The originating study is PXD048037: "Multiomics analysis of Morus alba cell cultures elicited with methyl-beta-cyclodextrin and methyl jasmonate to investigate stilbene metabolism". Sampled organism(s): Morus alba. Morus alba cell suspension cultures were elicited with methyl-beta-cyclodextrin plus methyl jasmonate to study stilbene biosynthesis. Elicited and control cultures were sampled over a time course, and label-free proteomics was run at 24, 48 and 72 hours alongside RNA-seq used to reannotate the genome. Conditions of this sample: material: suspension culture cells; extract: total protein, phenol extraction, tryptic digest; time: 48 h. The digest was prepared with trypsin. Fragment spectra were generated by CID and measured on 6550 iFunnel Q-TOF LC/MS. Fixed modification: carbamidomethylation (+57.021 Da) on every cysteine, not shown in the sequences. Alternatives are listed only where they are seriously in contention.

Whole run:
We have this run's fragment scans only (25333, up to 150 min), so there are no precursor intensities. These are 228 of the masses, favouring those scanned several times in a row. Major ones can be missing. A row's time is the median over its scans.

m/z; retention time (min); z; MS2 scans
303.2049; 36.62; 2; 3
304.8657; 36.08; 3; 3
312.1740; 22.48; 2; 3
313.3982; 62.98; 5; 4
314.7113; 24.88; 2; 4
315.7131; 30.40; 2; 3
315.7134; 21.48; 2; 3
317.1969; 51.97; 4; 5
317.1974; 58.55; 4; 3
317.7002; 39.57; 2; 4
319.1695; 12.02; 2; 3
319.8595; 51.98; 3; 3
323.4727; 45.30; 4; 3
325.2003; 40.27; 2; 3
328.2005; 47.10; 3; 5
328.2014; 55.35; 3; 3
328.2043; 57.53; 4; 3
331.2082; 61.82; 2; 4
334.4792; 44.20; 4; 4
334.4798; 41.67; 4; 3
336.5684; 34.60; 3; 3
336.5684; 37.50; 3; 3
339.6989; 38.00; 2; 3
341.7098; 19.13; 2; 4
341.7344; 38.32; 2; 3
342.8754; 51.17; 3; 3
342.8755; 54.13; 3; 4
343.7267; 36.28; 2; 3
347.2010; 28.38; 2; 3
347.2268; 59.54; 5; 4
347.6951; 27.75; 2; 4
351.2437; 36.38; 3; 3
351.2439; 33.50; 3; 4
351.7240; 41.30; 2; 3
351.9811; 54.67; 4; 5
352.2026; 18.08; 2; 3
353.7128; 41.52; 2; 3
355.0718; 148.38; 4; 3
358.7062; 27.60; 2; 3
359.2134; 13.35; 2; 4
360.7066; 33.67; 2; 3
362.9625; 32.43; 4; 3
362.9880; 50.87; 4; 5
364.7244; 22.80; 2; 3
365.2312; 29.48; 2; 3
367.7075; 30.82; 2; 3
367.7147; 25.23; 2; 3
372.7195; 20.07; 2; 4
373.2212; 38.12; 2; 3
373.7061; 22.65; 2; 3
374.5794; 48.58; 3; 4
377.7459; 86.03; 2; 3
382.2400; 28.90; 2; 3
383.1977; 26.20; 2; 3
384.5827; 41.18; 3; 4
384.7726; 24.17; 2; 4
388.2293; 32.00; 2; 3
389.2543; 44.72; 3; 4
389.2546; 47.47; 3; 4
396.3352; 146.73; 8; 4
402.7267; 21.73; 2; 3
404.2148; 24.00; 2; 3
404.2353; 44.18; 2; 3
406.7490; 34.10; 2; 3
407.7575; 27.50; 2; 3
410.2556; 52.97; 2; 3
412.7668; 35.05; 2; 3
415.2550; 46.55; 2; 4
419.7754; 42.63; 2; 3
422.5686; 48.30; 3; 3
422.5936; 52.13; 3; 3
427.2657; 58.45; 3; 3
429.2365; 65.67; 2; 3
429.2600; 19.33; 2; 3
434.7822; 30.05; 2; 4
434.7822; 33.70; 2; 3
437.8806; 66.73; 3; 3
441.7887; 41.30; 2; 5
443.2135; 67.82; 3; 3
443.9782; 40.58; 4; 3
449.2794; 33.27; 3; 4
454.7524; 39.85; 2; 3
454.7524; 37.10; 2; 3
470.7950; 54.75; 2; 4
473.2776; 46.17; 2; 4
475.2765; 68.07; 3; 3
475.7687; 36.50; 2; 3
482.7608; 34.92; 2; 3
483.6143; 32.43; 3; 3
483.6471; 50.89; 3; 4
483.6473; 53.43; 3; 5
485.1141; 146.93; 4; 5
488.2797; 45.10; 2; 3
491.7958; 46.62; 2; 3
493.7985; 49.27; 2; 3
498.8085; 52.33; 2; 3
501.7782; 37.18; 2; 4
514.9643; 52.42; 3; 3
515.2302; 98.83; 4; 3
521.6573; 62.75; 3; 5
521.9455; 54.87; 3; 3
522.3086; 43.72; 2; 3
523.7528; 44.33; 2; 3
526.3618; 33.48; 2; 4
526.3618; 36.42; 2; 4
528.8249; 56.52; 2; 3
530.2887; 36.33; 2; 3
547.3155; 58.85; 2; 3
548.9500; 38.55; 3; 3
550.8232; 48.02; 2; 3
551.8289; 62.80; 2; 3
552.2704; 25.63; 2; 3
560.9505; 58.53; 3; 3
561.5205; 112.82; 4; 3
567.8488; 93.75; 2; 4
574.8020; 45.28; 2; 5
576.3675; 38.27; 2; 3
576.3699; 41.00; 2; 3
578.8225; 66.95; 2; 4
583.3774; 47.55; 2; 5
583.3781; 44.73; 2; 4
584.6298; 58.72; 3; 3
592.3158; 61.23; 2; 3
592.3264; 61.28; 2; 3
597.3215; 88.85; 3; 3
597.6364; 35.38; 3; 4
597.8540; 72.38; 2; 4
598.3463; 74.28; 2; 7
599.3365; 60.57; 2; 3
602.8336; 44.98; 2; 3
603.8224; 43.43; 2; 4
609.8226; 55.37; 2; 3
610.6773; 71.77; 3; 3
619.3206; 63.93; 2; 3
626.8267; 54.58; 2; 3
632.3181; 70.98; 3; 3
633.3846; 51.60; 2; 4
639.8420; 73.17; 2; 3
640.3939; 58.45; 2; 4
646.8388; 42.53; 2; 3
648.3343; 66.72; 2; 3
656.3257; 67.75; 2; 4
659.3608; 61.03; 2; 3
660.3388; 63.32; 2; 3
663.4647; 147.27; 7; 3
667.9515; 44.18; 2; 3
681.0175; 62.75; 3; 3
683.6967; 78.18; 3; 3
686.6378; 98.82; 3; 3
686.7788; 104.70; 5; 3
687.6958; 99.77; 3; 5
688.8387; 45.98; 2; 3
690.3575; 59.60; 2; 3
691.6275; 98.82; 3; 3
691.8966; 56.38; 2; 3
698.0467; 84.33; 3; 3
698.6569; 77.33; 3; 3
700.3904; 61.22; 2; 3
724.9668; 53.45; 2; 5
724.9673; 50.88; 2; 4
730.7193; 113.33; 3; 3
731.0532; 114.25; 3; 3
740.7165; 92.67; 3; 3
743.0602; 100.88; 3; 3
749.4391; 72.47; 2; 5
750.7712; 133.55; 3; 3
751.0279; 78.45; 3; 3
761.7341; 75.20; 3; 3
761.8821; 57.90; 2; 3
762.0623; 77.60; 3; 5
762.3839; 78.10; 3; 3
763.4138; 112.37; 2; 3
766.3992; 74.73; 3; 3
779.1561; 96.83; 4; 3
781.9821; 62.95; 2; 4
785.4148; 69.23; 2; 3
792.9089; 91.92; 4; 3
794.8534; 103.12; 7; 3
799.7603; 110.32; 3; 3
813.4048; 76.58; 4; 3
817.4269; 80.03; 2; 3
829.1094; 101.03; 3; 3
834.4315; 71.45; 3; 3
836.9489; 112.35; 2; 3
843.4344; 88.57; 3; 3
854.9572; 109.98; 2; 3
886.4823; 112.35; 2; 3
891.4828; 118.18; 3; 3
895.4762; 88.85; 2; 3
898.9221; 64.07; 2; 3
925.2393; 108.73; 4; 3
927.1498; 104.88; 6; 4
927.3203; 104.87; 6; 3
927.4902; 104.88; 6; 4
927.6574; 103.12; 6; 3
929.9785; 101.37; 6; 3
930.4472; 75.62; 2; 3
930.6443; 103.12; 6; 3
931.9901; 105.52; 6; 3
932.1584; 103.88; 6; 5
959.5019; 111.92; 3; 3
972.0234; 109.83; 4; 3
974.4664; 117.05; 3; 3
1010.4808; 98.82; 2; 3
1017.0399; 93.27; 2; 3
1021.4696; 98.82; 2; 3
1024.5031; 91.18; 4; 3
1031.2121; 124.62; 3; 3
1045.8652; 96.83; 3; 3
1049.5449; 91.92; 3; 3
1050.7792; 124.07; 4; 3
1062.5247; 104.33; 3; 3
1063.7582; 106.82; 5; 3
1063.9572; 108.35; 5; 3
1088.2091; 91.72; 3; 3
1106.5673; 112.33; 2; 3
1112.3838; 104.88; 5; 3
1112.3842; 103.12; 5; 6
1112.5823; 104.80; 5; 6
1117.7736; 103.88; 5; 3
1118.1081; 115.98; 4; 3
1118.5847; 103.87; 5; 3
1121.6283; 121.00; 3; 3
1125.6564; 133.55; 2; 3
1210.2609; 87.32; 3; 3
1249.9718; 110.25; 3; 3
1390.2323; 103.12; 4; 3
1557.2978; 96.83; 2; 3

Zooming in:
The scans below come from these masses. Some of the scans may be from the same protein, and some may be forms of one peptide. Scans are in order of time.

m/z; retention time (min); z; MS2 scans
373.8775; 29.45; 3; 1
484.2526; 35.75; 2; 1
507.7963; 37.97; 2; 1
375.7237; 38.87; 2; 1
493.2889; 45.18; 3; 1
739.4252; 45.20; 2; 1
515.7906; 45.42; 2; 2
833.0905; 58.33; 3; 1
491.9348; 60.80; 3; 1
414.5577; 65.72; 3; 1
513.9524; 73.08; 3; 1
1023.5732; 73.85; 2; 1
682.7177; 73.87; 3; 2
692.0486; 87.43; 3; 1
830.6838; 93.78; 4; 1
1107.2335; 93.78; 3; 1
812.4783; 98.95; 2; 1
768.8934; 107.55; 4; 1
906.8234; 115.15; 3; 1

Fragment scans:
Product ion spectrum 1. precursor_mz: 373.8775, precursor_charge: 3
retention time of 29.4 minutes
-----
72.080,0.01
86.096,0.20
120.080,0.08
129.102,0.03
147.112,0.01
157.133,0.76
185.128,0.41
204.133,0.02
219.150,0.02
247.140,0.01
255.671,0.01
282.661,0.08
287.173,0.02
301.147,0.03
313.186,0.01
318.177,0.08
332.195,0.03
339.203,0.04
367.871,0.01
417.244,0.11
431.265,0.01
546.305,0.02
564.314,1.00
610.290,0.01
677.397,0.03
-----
Identified fragments: [(86.10, "immonium L/I"), (129.10, "y1-H2O"), (147.11, "y1"), (255.67, "y4²⁺"), (313.19, "y5²⁺"), (367.87, "precursor-H2O³⁺"), (610.29, "b6")]
Possible identities: {"(pyro)-QSKPADLLHK": "90%"}
Source protein: 60S ribosomal protein L28-1 (L484_022537, W9QUV3, Morus notabilis)

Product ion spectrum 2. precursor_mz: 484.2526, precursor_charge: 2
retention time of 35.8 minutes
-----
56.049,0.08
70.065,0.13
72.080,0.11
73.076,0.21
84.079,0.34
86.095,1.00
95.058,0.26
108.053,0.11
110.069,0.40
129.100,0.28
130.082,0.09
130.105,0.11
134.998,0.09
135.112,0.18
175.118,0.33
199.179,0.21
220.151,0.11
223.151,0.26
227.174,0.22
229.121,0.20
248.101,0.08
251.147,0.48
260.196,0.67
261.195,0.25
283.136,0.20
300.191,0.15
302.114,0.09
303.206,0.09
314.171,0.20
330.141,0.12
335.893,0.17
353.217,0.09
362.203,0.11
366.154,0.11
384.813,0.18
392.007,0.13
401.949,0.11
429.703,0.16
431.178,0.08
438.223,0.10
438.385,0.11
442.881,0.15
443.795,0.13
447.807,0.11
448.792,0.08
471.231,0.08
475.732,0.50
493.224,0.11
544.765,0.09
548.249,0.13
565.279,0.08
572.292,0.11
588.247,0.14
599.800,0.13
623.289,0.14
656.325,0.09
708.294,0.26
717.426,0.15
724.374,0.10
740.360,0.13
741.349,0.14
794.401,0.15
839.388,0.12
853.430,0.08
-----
Identified fragments: [(86.10, "immonium L/I"), (260.20, "y2"), (475.73, "precursor-NH3²⁺"), (708.29, "b5"), (724.37, "y5"), (839.39, "y6")]
Possible identities: {"KDWYDIK": "85%"}
Source protein: Small ribosomal subunit protein eS1 (L484_006165, W9QKG7, Morus notabilis)

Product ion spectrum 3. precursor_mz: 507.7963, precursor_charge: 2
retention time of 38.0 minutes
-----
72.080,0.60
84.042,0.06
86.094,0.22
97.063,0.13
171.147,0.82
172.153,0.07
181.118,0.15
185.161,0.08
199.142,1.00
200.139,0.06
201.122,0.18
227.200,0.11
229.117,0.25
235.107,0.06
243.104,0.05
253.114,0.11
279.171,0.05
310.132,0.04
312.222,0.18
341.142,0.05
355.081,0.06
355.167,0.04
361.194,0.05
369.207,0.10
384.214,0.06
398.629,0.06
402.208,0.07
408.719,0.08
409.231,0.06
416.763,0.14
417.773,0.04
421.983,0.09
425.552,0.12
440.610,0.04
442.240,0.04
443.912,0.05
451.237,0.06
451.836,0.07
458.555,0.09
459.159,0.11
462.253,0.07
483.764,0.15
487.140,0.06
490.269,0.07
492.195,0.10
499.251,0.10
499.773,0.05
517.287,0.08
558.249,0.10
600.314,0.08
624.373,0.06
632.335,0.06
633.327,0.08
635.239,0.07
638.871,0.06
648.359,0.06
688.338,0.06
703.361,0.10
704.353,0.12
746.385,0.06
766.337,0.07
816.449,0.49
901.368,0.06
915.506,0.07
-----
Identified fragments: [(72.08, "immonium V"), (86.09, "immonium L/I"), (171.15, "a2"), (199.14, "b2"), (312.22, "b3"), (408.72, "y8²⁺"), (517.29, "y5"), (632.34, "y6"), (703.36, "y7"), (816.45, "y8"), (915.51, "y9")]
Possible identities: {"VVLADGDVVK": "90%"}
Source protein: D-lactate dehydrogenase (cytochrome) (L484_012416, W9S121, Morus notabilis)

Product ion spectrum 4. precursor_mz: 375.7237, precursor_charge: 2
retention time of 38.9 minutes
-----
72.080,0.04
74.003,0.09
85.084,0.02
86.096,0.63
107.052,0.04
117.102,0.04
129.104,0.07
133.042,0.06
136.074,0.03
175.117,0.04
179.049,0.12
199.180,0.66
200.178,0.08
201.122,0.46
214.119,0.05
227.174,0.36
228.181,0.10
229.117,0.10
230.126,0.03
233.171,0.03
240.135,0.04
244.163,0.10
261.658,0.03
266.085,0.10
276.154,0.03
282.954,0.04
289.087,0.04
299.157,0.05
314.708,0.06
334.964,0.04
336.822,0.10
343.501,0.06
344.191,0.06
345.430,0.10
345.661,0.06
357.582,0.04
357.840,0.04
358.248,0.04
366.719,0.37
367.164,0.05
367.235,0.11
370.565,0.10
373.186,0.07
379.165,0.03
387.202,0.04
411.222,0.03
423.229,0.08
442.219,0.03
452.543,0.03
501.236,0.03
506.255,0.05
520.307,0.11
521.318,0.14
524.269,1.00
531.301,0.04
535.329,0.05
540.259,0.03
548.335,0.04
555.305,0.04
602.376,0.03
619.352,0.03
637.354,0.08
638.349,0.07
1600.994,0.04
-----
Identified fragments: none
Possible identities: unknown

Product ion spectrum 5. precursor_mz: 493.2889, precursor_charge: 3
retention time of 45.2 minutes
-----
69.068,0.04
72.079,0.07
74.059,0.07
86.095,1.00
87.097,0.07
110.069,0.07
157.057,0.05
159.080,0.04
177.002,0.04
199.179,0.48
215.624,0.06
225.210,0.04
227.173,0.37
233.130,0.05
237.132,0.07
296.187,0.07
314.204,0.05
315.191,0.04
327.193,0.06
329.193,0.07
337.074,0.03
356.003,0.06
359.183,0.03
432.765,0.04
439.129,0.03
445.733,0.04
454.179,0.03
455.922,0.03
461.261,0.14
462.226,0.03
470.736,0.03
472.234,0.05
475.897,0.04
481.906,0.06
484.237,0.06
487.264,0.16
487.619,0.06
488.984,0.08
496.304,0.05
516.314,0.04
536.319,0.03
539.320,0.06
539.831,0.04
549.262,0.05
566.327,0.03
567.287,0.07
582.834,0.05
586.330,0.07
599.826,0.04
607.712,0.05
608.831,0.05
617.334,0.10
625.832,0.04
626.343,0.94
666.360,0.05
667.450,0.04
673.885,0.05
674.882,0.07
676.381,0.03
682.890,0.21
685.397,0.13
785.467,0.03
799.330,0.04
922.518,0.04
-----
Identified fragments: [(72.08, "immonium V"), (74.06, "immonium T"), (86.10, "immonium L/I"), (87.10, "immonium L/I+i"), (110.07, "immonium H"), (199.18, "a2"), (215.62, "y4²⁺"), (227.17, "b2"), (237.13, "int. VH"), (314.20, "b3"), (329.19, "y3"), (461.26, "y9²⁺"), (487.26, "y5"), (487.62, "precursor-NH3³⁺"), (496.30, "b10²⁺"), (539.32, "y11²⁺"), (566.33, "b12-H2O²⁺"), (582.83, "y12²⁺"), (586.33, "y6"), (617.33, "y13-H2O²⁺"), (626.34, "y13²⁺"), (673.89, "y14-H2O²⁺"), (676.38, "b7-H2O"), (682.89, "y14²⁺"), (685.40, "y7")]
Possible identities: {"ILSSGVHVVVGTPGR": "99%"}
Source protein: a variant or close relative of RNA helicase (L484_013471, W9QZE3, Morus notabilis)

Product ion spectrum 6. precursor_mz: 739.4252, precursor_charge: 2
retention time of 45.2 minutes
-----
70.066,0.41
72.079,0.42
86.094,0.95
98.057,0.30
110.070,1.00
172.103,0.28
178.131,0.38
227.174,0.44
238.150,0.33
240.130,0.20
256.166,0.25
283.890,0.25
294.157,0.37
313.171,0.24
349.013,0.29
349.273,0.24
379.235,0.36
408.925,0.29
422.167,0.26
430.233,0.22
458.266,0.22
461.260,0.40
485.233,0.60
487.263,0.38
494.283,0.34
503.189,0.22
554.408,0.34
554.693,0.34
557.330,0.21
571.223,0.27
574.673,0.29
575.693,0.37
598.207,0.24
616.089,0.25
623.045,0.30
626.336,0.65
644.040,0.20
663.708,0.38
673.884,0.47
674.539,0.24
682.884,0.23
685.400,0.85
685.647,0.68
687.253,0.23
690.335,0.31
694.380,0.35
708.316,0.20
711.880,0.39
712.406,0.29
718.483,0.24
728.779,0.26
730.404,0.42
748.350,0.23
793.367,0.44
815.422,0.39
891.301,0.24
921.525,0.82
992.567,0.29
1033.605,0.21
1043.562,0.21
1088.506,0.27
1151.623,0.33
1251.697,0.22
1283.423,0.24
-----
The same neutral mass as scan 5, at another charge and at about the same time. The peaks in common include that scan's b2, y5, y7, y9²⁺, y13²⁺ and y14²⁺.
Identified fragments: [(70.07, "immonium P"), (72.08, "immonium V"), (86.09, "immonium L/I"), (110.07, "immonium H"), (227.17, "b2"), (256.17, "int. VVG"), (294.16, "int. GVH"), (430.23, "y4"), (458.27, "b5"), (461.26, "y9²⁺"), (487.26, "y5"), (557.33, "b6"), (626.34, "y13²⁺"), (673.88, "y14-H2O²⁺"), (682.88, "y14²⁺"), (685.40, "y7"), (694.38, "b7"), (921.53, "y9"), (1251.70, "y13")]
Possible identities: {"ILSSGVHVVVGTPGR": "99%"}
Source protein: a variant or close relative of RNA helicase (L484_013471, W9QZE3, Morus notabilis)

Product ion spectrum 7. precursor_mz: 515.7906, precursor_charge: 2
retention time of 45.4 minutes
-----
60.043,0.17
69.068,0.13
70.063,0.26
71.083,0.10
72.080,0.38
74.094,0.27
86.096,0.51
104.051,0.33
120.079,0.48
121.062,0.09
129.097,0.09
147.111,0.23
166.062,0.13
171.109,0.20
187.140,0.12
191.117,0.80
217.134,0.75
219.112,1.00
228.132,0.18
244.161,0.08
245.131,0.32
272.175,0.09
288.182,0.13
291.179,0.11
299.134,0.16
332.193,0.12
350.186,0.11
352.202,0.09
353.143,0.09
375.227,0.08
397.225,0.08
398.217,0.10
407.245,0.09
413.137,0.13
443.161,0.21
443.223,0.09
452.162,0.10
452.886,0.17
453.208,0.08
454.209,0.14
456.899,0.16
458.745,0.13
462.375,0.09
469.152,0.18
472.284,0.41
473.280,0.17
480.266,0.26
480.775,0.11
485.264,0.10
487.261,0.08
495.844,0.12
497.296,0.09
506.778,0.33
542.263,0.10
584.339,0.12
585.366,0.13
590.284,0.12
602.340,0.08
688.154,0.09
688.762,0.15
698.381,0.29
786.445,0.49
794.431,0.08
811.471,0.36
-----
Identified fragments: [(70.06, "immonium P"), (86.10, "immonium L/I"), (104.05, "immonium M"), (217.13, "a2"), (228.13, "y4-NH3²⁺"), (245.13, "b2"), (472.28, "y4"), (506.78, "precursor-H2O²⁺"), (542.26, "b5-NH3"), (585.37, "y5"), (786.45, "y7")]
Possible identities: {"MLSNIPISR": "90%"}
Source protein: ribose-phosphate diphosphokinase (L484_021391, W9RT02, Morus notabilis)

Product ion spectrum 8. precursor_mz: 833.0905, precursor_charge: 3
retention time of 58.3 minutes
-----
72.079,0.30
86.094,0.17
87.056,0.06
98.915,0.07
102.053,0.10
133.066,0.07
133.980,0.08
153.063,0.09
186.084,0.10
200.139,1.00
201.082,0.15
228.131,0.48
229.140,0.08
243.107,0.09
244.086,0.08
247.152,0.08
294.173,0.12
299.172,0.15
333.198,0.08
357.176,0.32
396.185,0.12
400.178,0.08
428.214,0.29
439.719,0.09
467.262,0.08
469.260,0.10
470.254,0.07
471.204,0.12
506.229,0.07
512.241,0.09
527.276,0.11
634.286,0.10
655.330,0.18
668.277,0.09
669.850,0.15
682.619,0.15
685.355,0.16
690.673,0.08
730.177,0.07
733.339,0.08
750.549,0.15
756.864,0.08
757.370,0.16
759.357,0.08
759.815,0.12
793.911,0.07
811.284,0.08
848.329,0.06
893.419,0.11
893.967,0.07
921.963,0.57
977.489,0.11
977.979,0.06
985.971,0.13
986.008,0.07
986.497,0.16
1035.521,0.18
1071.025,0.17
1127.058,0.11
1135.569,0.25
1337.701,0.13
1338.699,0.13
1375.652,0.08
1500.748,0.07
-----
Identified fragments: [(72.08, "immonium V"), (86.09, "immonium L/I"), (87.06, "a1"), (102.05, "immonium E"), (200.14, "a2"), (228.13, "b2"), (299.17, "int. AVQ"), (357.18, "b3"), (428.21, "b4"), (469.26, "y4"), (512.24, "int. PASQQ"), (527.28, "b5"), (655.33, "b6"), (921.96, "y17²⁺"), (977.49, "y18-NH3²⁺"), (986.01, "y18²⁺"), (1035.52, "y19²⁺"), (1071.03, "y20²⁺"), (1127.06, "y21-NH3²⁺"), (1135.57, "y21²⁺"), (1337.70, "y12"), (1338.70, "y12+i"), (1500.75, "y13")]
Possible identities: {"NIEAVQGADVYPASQQMLIHQGK": "90%"}
Source protein: Ubiquitin receptor RAD23 (L484_008644, W9SB85, Morus notabilis)

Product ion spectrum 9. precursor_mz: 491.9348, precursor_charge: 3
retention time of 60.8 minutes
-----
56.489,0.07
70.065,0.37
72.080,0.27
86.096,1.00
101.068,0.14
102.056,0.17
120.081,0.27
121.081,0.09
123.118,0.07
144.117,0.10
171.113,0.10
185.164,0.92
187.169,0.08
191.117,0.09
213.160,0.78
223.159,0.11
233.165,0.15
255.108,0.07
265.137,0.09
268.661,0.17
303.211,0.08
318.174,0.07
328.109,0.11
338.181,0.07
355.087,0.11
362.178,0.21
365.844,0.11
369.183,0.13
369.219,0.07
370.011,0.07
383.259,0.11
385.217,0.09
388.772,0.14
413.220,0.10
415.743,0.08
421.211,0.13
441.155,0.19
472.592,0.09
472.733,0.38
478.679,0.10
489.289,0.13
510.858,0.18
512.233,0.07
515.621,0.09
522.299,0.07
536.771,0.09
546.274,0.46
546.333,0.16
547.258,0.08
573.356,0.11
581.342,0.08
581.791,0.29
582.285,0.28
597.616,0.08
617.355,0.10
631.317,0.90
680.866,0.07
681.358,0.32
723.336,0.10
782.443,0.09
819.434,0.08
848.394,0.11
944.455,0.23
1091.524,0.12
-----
Identified fragments: [(70.07, "immonium P"), (72.08, "immonium V"), (86.10, "immonium L/I"), (120.08, "immonium F"), (171.11, "int. VA"), (185.16, "a2"), (213.16, "b2"), (303.21, "y2"), (383.26, "b4"), (472.73, "y8²⁺"), (489.29, "y3"), (546.27, "y9²⁺"), (581.79, "y10²⁺"), (617.36, "y5"), (631.32, "y11²⁺"), (680.87, "y12²⁺"), (944.46, "y8"), (1091.52, "y9")]
Possible identities: {"IVVAFPDDGAWKR": "99%"}
Source protein: ribose-phosphate diphosphokinase (L484_021391, W9RT02, Morus notabilis)

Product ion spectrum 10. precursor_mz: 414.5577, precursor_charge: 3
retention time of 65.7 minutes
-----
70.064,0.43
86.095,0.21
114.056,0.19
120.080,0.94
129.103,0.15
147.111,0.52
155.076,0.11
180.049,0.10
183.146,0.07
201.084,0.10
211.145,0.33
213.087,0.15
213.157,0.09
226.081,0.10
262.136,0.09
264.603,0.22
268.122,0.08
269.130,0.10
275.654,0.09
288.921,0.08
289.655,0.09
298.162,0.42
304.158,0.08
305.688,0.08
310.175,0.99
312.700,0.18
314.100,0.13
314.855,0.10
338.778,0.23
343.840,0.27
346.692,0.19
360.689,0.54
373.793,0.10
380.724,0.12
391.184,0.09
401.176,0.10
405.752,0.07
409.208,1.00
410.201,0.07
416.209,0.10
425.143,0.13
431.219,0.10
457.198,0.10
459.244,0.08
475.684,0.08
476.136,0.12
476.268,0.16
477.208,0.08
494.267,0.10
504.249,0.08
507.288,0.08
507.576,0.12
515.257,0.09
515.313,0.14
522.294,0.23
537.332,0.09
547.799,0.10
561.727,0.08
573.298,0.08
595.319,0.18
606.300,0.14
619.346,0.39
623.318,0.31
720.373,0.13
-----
Identified fragments: [(70.06, "immonium P"), (86.10, "immonium L/I"), (120.08, "immonium F"), (129.10, "y1-H2O"), (147.11, "y1"), (211.15, "int. PI"), (262.14, "y2"), (310.18, "y5²⁺"), (360.69, "b6²⁺"), (409.21, "y3"), (522.29, "y4"), (547.80, "y9²⁺"), (595.32, "a5"), (606.30, "b5-NH3"), (619.35, "y5"), (623.32, "b5"), (720.37, "b6")]
Possible identities: {"FKAEFPIFDK": "99%"}
Source protein: Glutathione peroxidase (L484_024694, W9RT74, Morus notabilis)

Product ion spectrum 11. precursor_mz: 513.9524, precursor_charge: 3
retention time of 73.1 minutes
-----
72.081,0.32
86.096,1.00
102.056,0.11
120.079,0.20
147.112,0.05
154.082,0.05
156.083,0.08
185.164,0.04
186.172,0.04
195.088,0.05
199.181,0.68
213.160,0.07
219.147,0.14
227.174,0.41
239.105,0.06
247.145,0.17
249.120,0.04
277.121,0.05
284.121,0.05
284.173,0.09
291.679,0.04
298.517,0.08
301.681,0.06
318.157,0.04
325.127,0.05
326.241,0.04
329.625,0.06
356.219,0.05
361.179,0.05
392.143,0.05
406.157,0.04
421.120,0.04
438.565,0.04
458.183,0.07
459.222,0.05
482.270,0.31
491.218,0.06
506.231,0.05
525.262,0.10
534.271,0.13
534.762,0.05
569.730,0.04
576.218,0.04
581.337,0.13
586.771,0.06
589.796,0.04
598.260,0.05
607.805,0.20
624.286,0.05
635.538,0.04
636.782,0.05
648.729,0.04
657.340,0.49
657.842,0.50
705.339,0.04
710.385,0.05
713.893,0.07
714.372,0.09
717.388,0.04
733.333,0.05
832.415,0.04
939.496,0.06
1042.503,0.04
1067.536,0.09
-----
Identified fragments: [(72.08, "immonium V"), (86.10, "immonium L/I"), (102.06, "immonium E"), (120.08, "immonium F"), (147.11, "y1"), (185.16, "int. LV-CO"), (199.18, "a2"), (213.16, "int. LV"), (219.15, "int. VF-CO"), (227.17, "b2"), (247.15, "int. VF"), (277.12, "int. FE"), (284.17, "y2"), (326.24, "b3"), (392.14, "int. FED"), (438.57, "y11³⁺"), (482.27, "y4"), (525.26, "y9-H2O²⁺"), (534.27, "y9²⁺"), (581.34, "y5"), (607.81, "y10²⁺"), (657.34, "y11²⁺"), (657.84, "y11²⁺+i"), (710.39, "y6"), (713.89, "y12²⁺"), (717.39, "b6"), (1067.54, "y9")]
Possible identities: {"LLVFEDLEVPTHK": "99%"}
Source protein: Large ribosomal subunit protein uL4m (L484_014155, W9R977, Morus notabilis)

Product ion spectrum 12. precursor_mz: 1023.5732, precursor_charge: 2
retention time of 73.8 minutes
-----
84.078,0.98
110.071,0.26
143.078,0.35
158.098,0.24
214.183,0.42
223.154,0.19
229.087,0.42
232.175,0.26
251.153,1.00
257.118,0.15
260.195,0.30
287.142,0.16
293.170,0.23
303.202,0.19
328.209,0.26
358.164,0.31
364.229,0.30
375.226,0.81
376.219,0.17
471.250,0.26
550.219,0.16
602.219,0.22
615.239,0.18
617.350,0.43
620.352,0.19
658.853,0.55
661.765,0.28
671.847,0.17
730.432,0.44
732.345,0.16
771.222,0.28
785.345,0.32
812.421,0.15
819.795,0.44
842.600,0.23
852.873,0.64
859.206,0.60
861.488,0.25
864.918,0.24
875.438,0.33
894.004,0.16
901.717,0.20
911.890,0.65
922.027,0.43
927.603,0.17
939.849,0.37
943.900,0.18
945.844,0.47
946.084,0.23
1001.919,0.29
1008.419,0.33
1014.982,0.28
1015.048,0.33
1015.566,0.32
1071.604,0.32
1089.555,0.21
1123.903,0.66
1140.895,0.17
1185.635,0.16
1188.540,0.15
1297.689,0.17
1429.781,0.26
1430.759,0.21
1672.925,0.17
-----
Identified fragments: [(110.07, "immonium H"), (223.15, "a2"), (251.15, "b2"), (260.20, "y2"), (364.23, "b3"), (375.23, "y3"), (617.35, "y5"), (620.35, "b5"), (658.85, "b11²⁺"), (730.43, "y6"), (861.49, "b7"), (1015.05, "precursor-NH3²⁺"), (1071.60, "y9"), (1185.64, "y10"), (1429.78, "b12")]
Possible identities: {"HILQQLQNNNIIELDLK": "99%"}
Source protein: 40S ribosomal protein S19-1 (L484_021008, W9QIN8, Morus notabilis)

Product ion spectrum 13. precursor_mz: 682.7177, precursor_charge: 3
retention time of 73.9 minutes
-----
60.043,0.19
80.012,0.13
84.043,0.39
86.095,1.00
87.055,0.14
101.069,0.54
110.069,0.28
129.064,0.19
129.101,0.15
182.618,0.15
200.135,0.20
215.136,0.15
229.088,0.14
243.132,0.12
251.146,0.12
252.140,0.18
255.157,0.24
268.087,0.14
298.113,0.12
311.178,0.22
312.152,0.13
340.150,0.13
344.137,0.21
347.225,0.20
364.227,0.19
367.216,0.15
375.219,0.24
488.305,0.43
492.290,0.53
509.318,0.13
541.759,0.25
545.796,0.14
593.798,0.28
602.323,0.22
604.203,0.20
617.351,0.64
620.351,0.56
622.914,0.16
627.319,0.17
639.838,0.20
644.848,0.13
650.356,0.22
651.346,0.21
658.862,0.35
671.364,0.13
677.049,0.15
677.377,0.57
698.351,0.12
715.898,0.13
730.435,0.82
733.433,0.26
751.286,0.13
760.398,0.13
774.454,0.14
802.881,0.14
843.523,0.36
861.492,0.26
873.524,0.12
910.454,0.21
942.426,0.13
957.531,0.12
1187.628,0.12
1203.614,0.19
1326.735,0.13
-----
Same neutral mass as scan 12, at another charge and at about the same time. Shared peaks include that scan's b2, b3, b5, b7, b11²⁺, y3, y5 and y6.
Identified fragments: [(84.04, "immonium E-H2O"), (86.10, "immonium L/I"), (87.06, "immonium N"), (101.07, "immonium Q"), (110.07, "immonium H"), (129.10, "y1-H2O"), (182.62, "b3²⁺"), (243.13, "int. IE"), (251.15, "b2"), (364.23, "b3"), (367.22, "b6²⁺"), (375.22, "y3"), (488.31, "y4"), (492.29, "b4"), (593.80, "b10-NH3²⁺"), (602.32, "b10²⁺"), (617.35, "y5"), (620.35, "b5"), (650.36, "b11-NH3²⁺"), (658.86, "b11²⁺"), (677.05, "precursor-NH3³⁺"), (730.44, "y6"), (733.43, "b6"), (843.52, "y7"), (861.49, "b7"), (957.53, "b8-H2O"), (1203.61, "b10")]
Possible identities: {"HILQQLQNNNIIELDLK": "99%"}
Source protein: 40S ribosomal protein S19-1 (L484_021008, W9QIN8, Morus notabilis)

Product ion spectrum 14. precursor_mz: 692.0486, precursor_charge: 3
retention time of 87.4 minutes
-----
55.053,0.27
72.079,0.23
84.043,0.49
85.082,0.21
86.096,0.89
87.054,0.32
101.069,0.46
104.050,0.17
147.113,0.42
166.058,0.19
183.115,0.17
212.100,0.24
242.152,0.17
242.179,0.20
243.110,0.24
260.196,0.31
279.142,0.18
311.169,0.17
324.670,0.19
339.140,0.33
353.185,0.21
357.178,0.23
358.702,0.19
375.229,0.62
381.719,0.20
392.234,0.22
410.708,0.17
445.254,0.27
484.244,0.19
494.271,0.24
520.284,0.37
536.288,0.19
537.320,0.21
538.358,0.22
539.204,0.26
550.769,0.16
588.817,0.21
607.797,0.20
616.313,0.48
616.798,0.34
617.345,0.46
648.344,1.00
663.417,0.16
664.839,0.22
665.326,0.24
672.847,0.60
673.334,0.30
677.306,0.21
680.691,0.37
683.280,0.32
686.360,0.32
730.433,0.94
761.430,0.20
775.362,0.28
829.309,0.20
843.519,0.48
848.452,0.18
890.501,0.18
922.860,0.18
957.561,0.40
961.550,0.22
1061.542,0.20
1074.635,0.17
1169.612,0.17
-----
Relative to scan 12, the neutral mass is about 27.99 Da heavier. Shared peaks include that scan's y2, y3, y5 and y6. Shifted by that mass, divided by the ion's charge: scan 12's b2 to 279.14, b5 to 648.34, b11²⁺ to 672.85.
Identified fragments: [(84.04, "immonium E-H2O"), (86.10, "immonium L/I"), (87.05, "immonium N"), (147.11, "y1"), (166.06, "b1"), (242.15, "int. LQ"), (243.11, "int. QN"), (260.20, "y2"), (279.14, "b2"), (324.67, "b5²⁺"), (375.23, "y3"), (392.23, "b3"), (445.25, "b7²⁺"), (520.28, "b4"), (550.77, "b9-NH3²⁺"), (607.80, "b10-NH3²⁺"), (616.31, "b10²⁺"), (617.35, "y5"), (648.34, "b5"), (672.85, "b11²⁺"), (686.36, "precursor-NH3³⁺"), (730.43, "y6"), (761.43, "b6"), (843.52, "y7"), (957.56, "y8")]
Possible identities: {"(fo)-HILQQLQNNNIIELDLK": "85%"}
Source protein: 40S ribosomal protein S19-1 (L484_021008, W9QIN8, Morus notabilis)

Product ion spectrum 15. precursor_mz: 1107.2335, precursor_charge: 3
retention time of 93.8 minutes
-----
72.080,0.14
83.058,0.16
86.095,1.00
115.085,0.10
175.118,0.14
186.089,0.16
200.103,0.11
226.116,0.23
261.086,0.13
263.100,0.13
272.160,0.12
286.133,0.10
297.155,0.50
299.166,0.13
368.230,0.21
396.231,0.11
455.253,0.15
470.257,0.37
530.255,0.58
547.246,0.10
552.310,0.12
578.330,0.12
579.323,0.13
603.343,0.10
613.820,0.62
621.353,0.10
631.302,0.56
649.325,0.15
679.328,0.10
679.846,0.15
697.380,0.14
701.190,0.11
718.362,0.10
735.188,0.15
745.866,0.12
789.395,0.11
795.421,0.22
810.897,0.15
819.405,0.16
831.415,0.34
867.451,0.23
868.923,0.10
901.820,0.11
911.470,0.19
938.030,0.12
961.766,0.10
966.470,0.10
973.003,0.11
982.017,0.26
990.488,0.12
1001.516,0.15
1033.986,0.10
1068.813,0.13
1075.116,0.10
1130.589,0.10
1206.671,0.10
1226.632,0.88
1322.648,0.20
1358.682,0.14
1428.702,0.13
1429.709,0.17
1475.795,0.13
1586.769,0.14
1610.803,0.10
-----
Identified fragments: [(72.08, "immonium V"), (86.10, "immonium L/I"), (175.12, "y1"), (200.10, "int. QA"), (226.12, "int. PQ"), (272.16, "int. LSA"), (297.16, "int. PQA"), (470.26, "b4"), (530.26, "y4"), (613.82, "y11²⁺"), (631.30, "y5"), (795.42, "b7"), (831.42, "y7"), (1001.52, "y9"), (1226.63, "y11"), (1322.65, "b13"), (1428.70, "y13"), (1429.71, "y13+i"), (1586.77, "y15")]
Possible identities: {"LINEPVEGGEGNLLGQLSAAMPQAVTVTPEER": "90%"}
Source protein: Ubiquitin receptor RAD23 (L484_008644, W9SB85, Morus notabilis)

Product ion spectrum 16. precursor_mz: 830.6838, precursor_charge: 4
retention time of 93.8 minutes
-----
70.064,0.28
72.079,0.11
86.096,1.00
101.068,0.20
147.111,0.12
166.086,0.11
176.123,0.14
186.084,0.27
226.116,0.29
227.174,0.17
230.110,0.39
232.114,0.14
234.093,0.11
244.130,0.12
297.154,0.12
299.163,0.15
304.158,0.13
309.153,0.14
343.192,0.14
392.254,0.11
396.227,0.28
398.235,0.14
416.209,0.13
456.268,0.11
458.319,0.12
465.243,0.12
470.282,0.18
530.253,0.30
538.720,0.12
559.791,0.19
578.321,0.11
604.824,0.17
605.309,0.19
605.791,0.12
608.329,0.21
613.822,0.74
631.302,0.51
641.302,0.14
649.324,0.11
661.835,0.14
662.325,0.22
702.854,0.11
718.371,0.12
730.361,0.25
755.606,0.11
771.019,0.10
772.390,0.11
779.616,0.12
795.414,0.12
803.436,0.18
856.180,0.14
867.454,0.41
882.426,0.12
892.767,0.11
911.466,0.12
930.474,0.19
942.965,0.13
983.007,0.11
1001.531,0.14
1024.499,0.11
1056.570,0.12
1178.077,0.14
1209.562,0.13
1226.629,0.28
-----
The same neutral mass as scan 15, at another charge and at about the same time. The peaks in common include scan 15's b7, y4, y5, y9, y11 and y11²⁺.
Identified fragments: [(70.06, "immonium P"), (72.08, "immonium V"), (86.10, "immonium L/I"), (101.07, "immonium Q"), (186.08, "int. GQ"), (226.12, "int. PQ"), (227.17, "b2"), (230.11, "int. SAA"), (297.15, "int. PQA"), (304.16, "y2"), (343.19, "int. LSAA"), (398.24, "int. GNLL"), (416.21, "y7²⁺"), (530.25, "y4"), (604.82, "y11-H2O²⁺"), (605.31, "y11-NH3²⁺"), (613.82, "y11²⁺"), (631.30, "y5"), (730.36, "y6"), (795.41, "b7"), (930.47, "y8"), (942.97, "y18²⁺"), (1001.53, "y9"), (1209.56, "b12"), (1226.63, "y11")]
Possible identities: {"LINEPVEGGEGNLLGQLSAAMPQAVTVTPEER": "90%"}
Source protein: Ubiquitin receptor RAD23 (L484_008644, W9SB85, Morus notabilis)

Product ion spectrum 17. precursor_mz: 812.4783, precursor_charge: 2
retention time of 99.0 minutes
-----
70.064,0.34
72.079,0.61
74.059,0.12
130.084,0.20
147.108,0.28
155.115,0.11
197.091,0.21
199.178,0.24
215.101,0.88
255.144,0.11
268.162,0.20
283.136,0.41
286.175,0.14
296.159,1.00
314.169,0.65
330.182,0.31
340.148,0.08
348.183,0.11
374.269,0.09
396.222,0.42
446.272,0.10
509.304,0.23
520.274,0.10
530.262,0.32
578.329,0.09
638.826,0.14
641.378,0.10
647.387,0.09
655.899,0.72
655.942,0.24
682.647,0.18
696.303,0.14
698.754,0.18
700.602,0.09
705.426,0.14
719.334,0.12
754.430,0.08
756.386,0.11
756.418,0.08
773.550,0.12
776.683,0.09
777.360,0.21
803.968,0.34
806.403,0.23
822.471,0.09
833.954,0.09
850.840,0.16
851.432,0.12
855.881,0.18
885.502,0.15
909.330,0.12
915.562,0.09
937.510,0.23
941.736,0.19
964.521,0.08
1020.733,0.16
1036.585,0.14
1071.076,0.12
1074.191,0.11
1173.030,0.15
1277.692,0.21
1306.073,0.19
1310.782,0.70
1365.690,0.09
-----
Identified fragments: [(70.06, "immonium P"), (72.08, "immonium V"), (74.06, "immonium T"), (130.08, "y1-NH3"), (197.09, "b2-H2O"), (215.10, "b2"), (283.14, "int. PGQ"), (286.18, "a3"), (296.16, "b3-H2O"), (314.17, "b3"), (374.27, "y3"), (396.22, "int. PGQL"), (509.30, "int. PGQLI"), (647.39, "y11-NH3²⁺"), (655.90, "y11²⁺"), (705.43, "y12²⁺"), (803.97, "precursor-NH3²⁺"), (822.47, "b8"), (915.56, "y7"), (1310.78, "y11")]
Possible identities: {"(ac)-ATVPGQLIWEIVKK": "90%"}
Source protein: 60S ribosomal protein L28-1 (L484_022537, W9QUV3, Morus notabilis)

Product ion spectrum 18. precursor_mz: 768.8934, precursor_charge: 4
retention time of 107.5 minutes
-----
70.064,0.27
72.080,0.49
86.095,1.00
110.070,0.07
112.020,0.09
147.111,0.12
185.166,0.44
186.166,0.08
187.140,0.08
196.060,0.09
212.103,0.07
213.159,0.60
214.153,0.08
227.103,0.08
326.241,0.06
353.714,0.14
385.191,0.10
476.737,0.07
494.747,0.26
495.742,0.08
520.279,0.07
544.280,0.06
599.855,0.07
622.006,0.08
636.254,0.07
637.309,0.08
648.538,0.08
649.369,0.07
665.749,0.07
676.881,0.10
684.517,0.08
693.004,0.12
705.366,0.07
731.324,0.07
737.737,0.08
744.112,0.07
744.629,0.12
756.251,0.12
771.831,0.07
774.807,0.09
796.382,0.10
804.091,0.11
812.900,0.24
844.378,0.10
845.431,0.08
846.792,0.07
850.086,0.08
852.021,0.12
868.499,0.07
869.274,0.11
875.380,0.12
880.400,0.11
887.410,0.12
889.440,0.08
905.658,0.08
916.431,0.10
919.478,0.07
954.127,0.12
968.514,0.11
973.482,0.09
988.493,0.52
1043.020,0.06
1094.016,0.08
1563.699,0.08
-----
Identified fragments: [(70.06, "immonium P"), (72.08, "immonium V"), (86.10, "immonium L/I"), (110.07, "immonium H"), (147.11, "y1"), (185.17, "a2"), (212.10, "int. PN"), (213.16, "b2"), (227.10, "int. PE"), (326.24, "b3"), (494.75, "y8²⁺"), (544.28, "y9²⁺"), (636.25, "int. PNPDDP"), (796.38, "y21³⁺"), (812.90, "y14²⁺"), (868.50, "b8-H2O"), (916.43, "y24³⁺"), (954.13, "y25³⁺"), (988.49, "y8"), (1094.02, "y19²⁺")]
Possible identities: {"VLLSICSLLTDPNPDDPLVPEIAHMYK + a sodium ion in place of a proton (+21.982 Da) (site open)": "40%"}
Source protein: Ubiquitin-conjugating enzyme E2 10 (L484_011471, W9RDV8, Morus notabilis), if the peptide is right

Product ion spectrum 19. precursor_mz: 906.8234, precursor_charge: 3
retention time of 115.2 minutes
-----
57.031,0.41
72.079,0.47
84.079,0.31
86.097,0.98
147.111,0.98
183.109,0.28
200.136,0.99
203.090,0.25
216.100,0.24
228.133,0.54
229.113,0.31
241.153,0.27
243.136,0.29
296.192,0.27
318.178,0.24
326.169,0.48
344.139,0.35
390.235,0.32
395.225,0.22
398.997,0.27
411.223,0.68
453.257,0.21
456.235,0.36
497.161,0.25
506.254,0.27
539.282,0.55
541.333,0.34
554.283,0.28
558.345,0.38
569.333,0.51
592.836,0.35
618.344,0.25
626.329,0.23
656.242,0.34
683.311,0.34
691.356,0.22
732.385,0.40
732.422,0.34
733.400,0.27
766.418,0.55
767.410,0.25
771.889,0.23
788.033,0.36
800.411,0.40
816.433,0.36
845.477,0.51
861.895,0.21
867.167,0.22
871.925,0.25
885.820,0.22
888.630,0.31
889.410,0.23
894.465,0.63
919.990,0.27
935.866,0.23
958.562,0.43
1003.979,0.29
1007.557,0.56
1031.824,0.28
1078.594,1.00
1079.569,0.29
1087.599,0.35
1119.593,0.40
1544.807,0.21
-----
Identified fragments: [(72.08, "immonium V"), (86.10, "immonium L/I"), (147.11, "y1"), (200.14, "a2"), (228.13, "b2"), (318.18, "y5-NH3²⁺"), (326.17, "int. PID"), (390.24, "int. LYL"), (411.22, "y3"), (539.28, "y4"), (541.33, "a5"), (554.28, "int. PIDEV"), (569.33, "b5"), (732.39, "b6"), (766.42, "y6"), (816.43, "y14²⁺"), (845.48, "b7"), (894.47, "y7"), (958.56, "b8"), (1007.56, "y8"), (1078.59, "y9"), (1087.60, "b9")]
Possible identities: {"NIEVLYLIEPIDEVAIQNLQTYK": "99%"}
Source protein: Endoplasmin-like protein (L484_026500, W9QZ15, Morus notabilis)

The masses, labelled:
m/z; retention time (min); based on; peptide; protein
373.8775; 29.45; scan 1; (pyro)-QSKPADLLHK; 60S ribosomal protein L28-1 (W9QUV3)
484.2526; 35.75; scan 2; KDWYDIK; Small ribosomal subunit protein eS1 (W9QKG7)
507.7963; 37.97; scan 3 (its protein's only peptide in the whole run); VVLADGDVVK; D-lactate dehydrogenase (cytochrome) (W9S121) (rests on one peptide)
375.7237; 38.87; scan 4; unknown; -
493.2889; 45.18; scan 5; ILSSGVHVVVGTPGR; a variant or close relative of RNA helicase (W9QZE3)
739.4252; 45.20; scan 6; ILSSGVHVVVGTPGR; a variant or close relative of RNA helicase (W9QZE3)
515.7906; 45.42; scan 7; MLSNIPISR; ribose-phosphate diphosphokinase (W9RT02)
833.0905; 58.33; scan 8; NIEAVQGADVYPASQQMLIHQGK; Ubiquitin receptor RAD23 (W9SB85)
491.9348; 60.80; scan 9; IVVAFPDDGAWKR; ribose-phosphate diphosphokinase (W9RT02)
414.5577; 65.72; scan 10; FKAEFPIFDK; Glutathione peroxidase (W9RT74)
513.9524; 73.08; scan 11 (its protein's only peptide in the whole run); LLVFEDLEVPTHK; Large ribosomal subunit protein uL4m (W9R977) (rests on one peptide)
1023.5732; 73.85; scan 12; HILQQLQNNNIIELDLK; 40S ribosomal protein S19-1 (W9QIN8)
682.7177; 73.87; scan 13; HILQQLQNNNIIELDLK; 40S ribosomal protein S19-1 (W9QIN8)
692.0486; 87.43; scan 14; (fo)-HILQQLQNNNIIELDLK; 40S ribosomal protein S19-1 (W9QIN8)
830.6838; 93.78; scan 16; LINEPVEGGEGNLLGQLSAAMPQAVTVTPEER; Ubiquitin receptor RAD23 (W9SB85)
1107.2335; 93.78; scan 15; LINEPVEGGEGNLLGQLSAAMPQAVTVTPEER; Ubiquitin receptor RAD23 (W9SB85)
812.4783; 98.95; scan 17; (ac)-ATVPGQLIWEIVKK; 60S ribosomal protein L28-1 (W9QUV3)
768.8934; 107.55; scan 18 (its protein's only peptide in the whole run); VLLSICSLLTDPNPDDPLVPEIAHMYK and a sodium ion in place of a proton (+21.982 Da), position not fixed by the fragments (only a guess); Ubiquitin-conjugating enzyme E2 10 (W9RDV8), if the peptide is right (rests on one peptide)
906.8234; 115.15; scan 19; NIEVLYLIEPIDEVAIQNLQTYK; Endoplasmin-like protein (W9QZ15)

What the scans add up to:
- Scans 1 and 17: 2 peptides of 60S ribosomal protein L28-1 (L484_022537, W9QUV3, Morus notabilis). These scans cover residues 2-15 and 84-93 of its 156 residues.
- Scans 7 and 9: 2 peptides of ribose-phosphate diphosphokinase (L484_021391, W9RT02, Morus notabilis). These scans cover residues 121-129 and 177-189 of its 317 residues.
- Scans 8, 15 and 16: 2 peptides of Ubiquitin receptor RAD23 (L484_008644, W9SB85, Morus notabilis). These scans cover residues 29-51 and 345-376 of its 421 residues.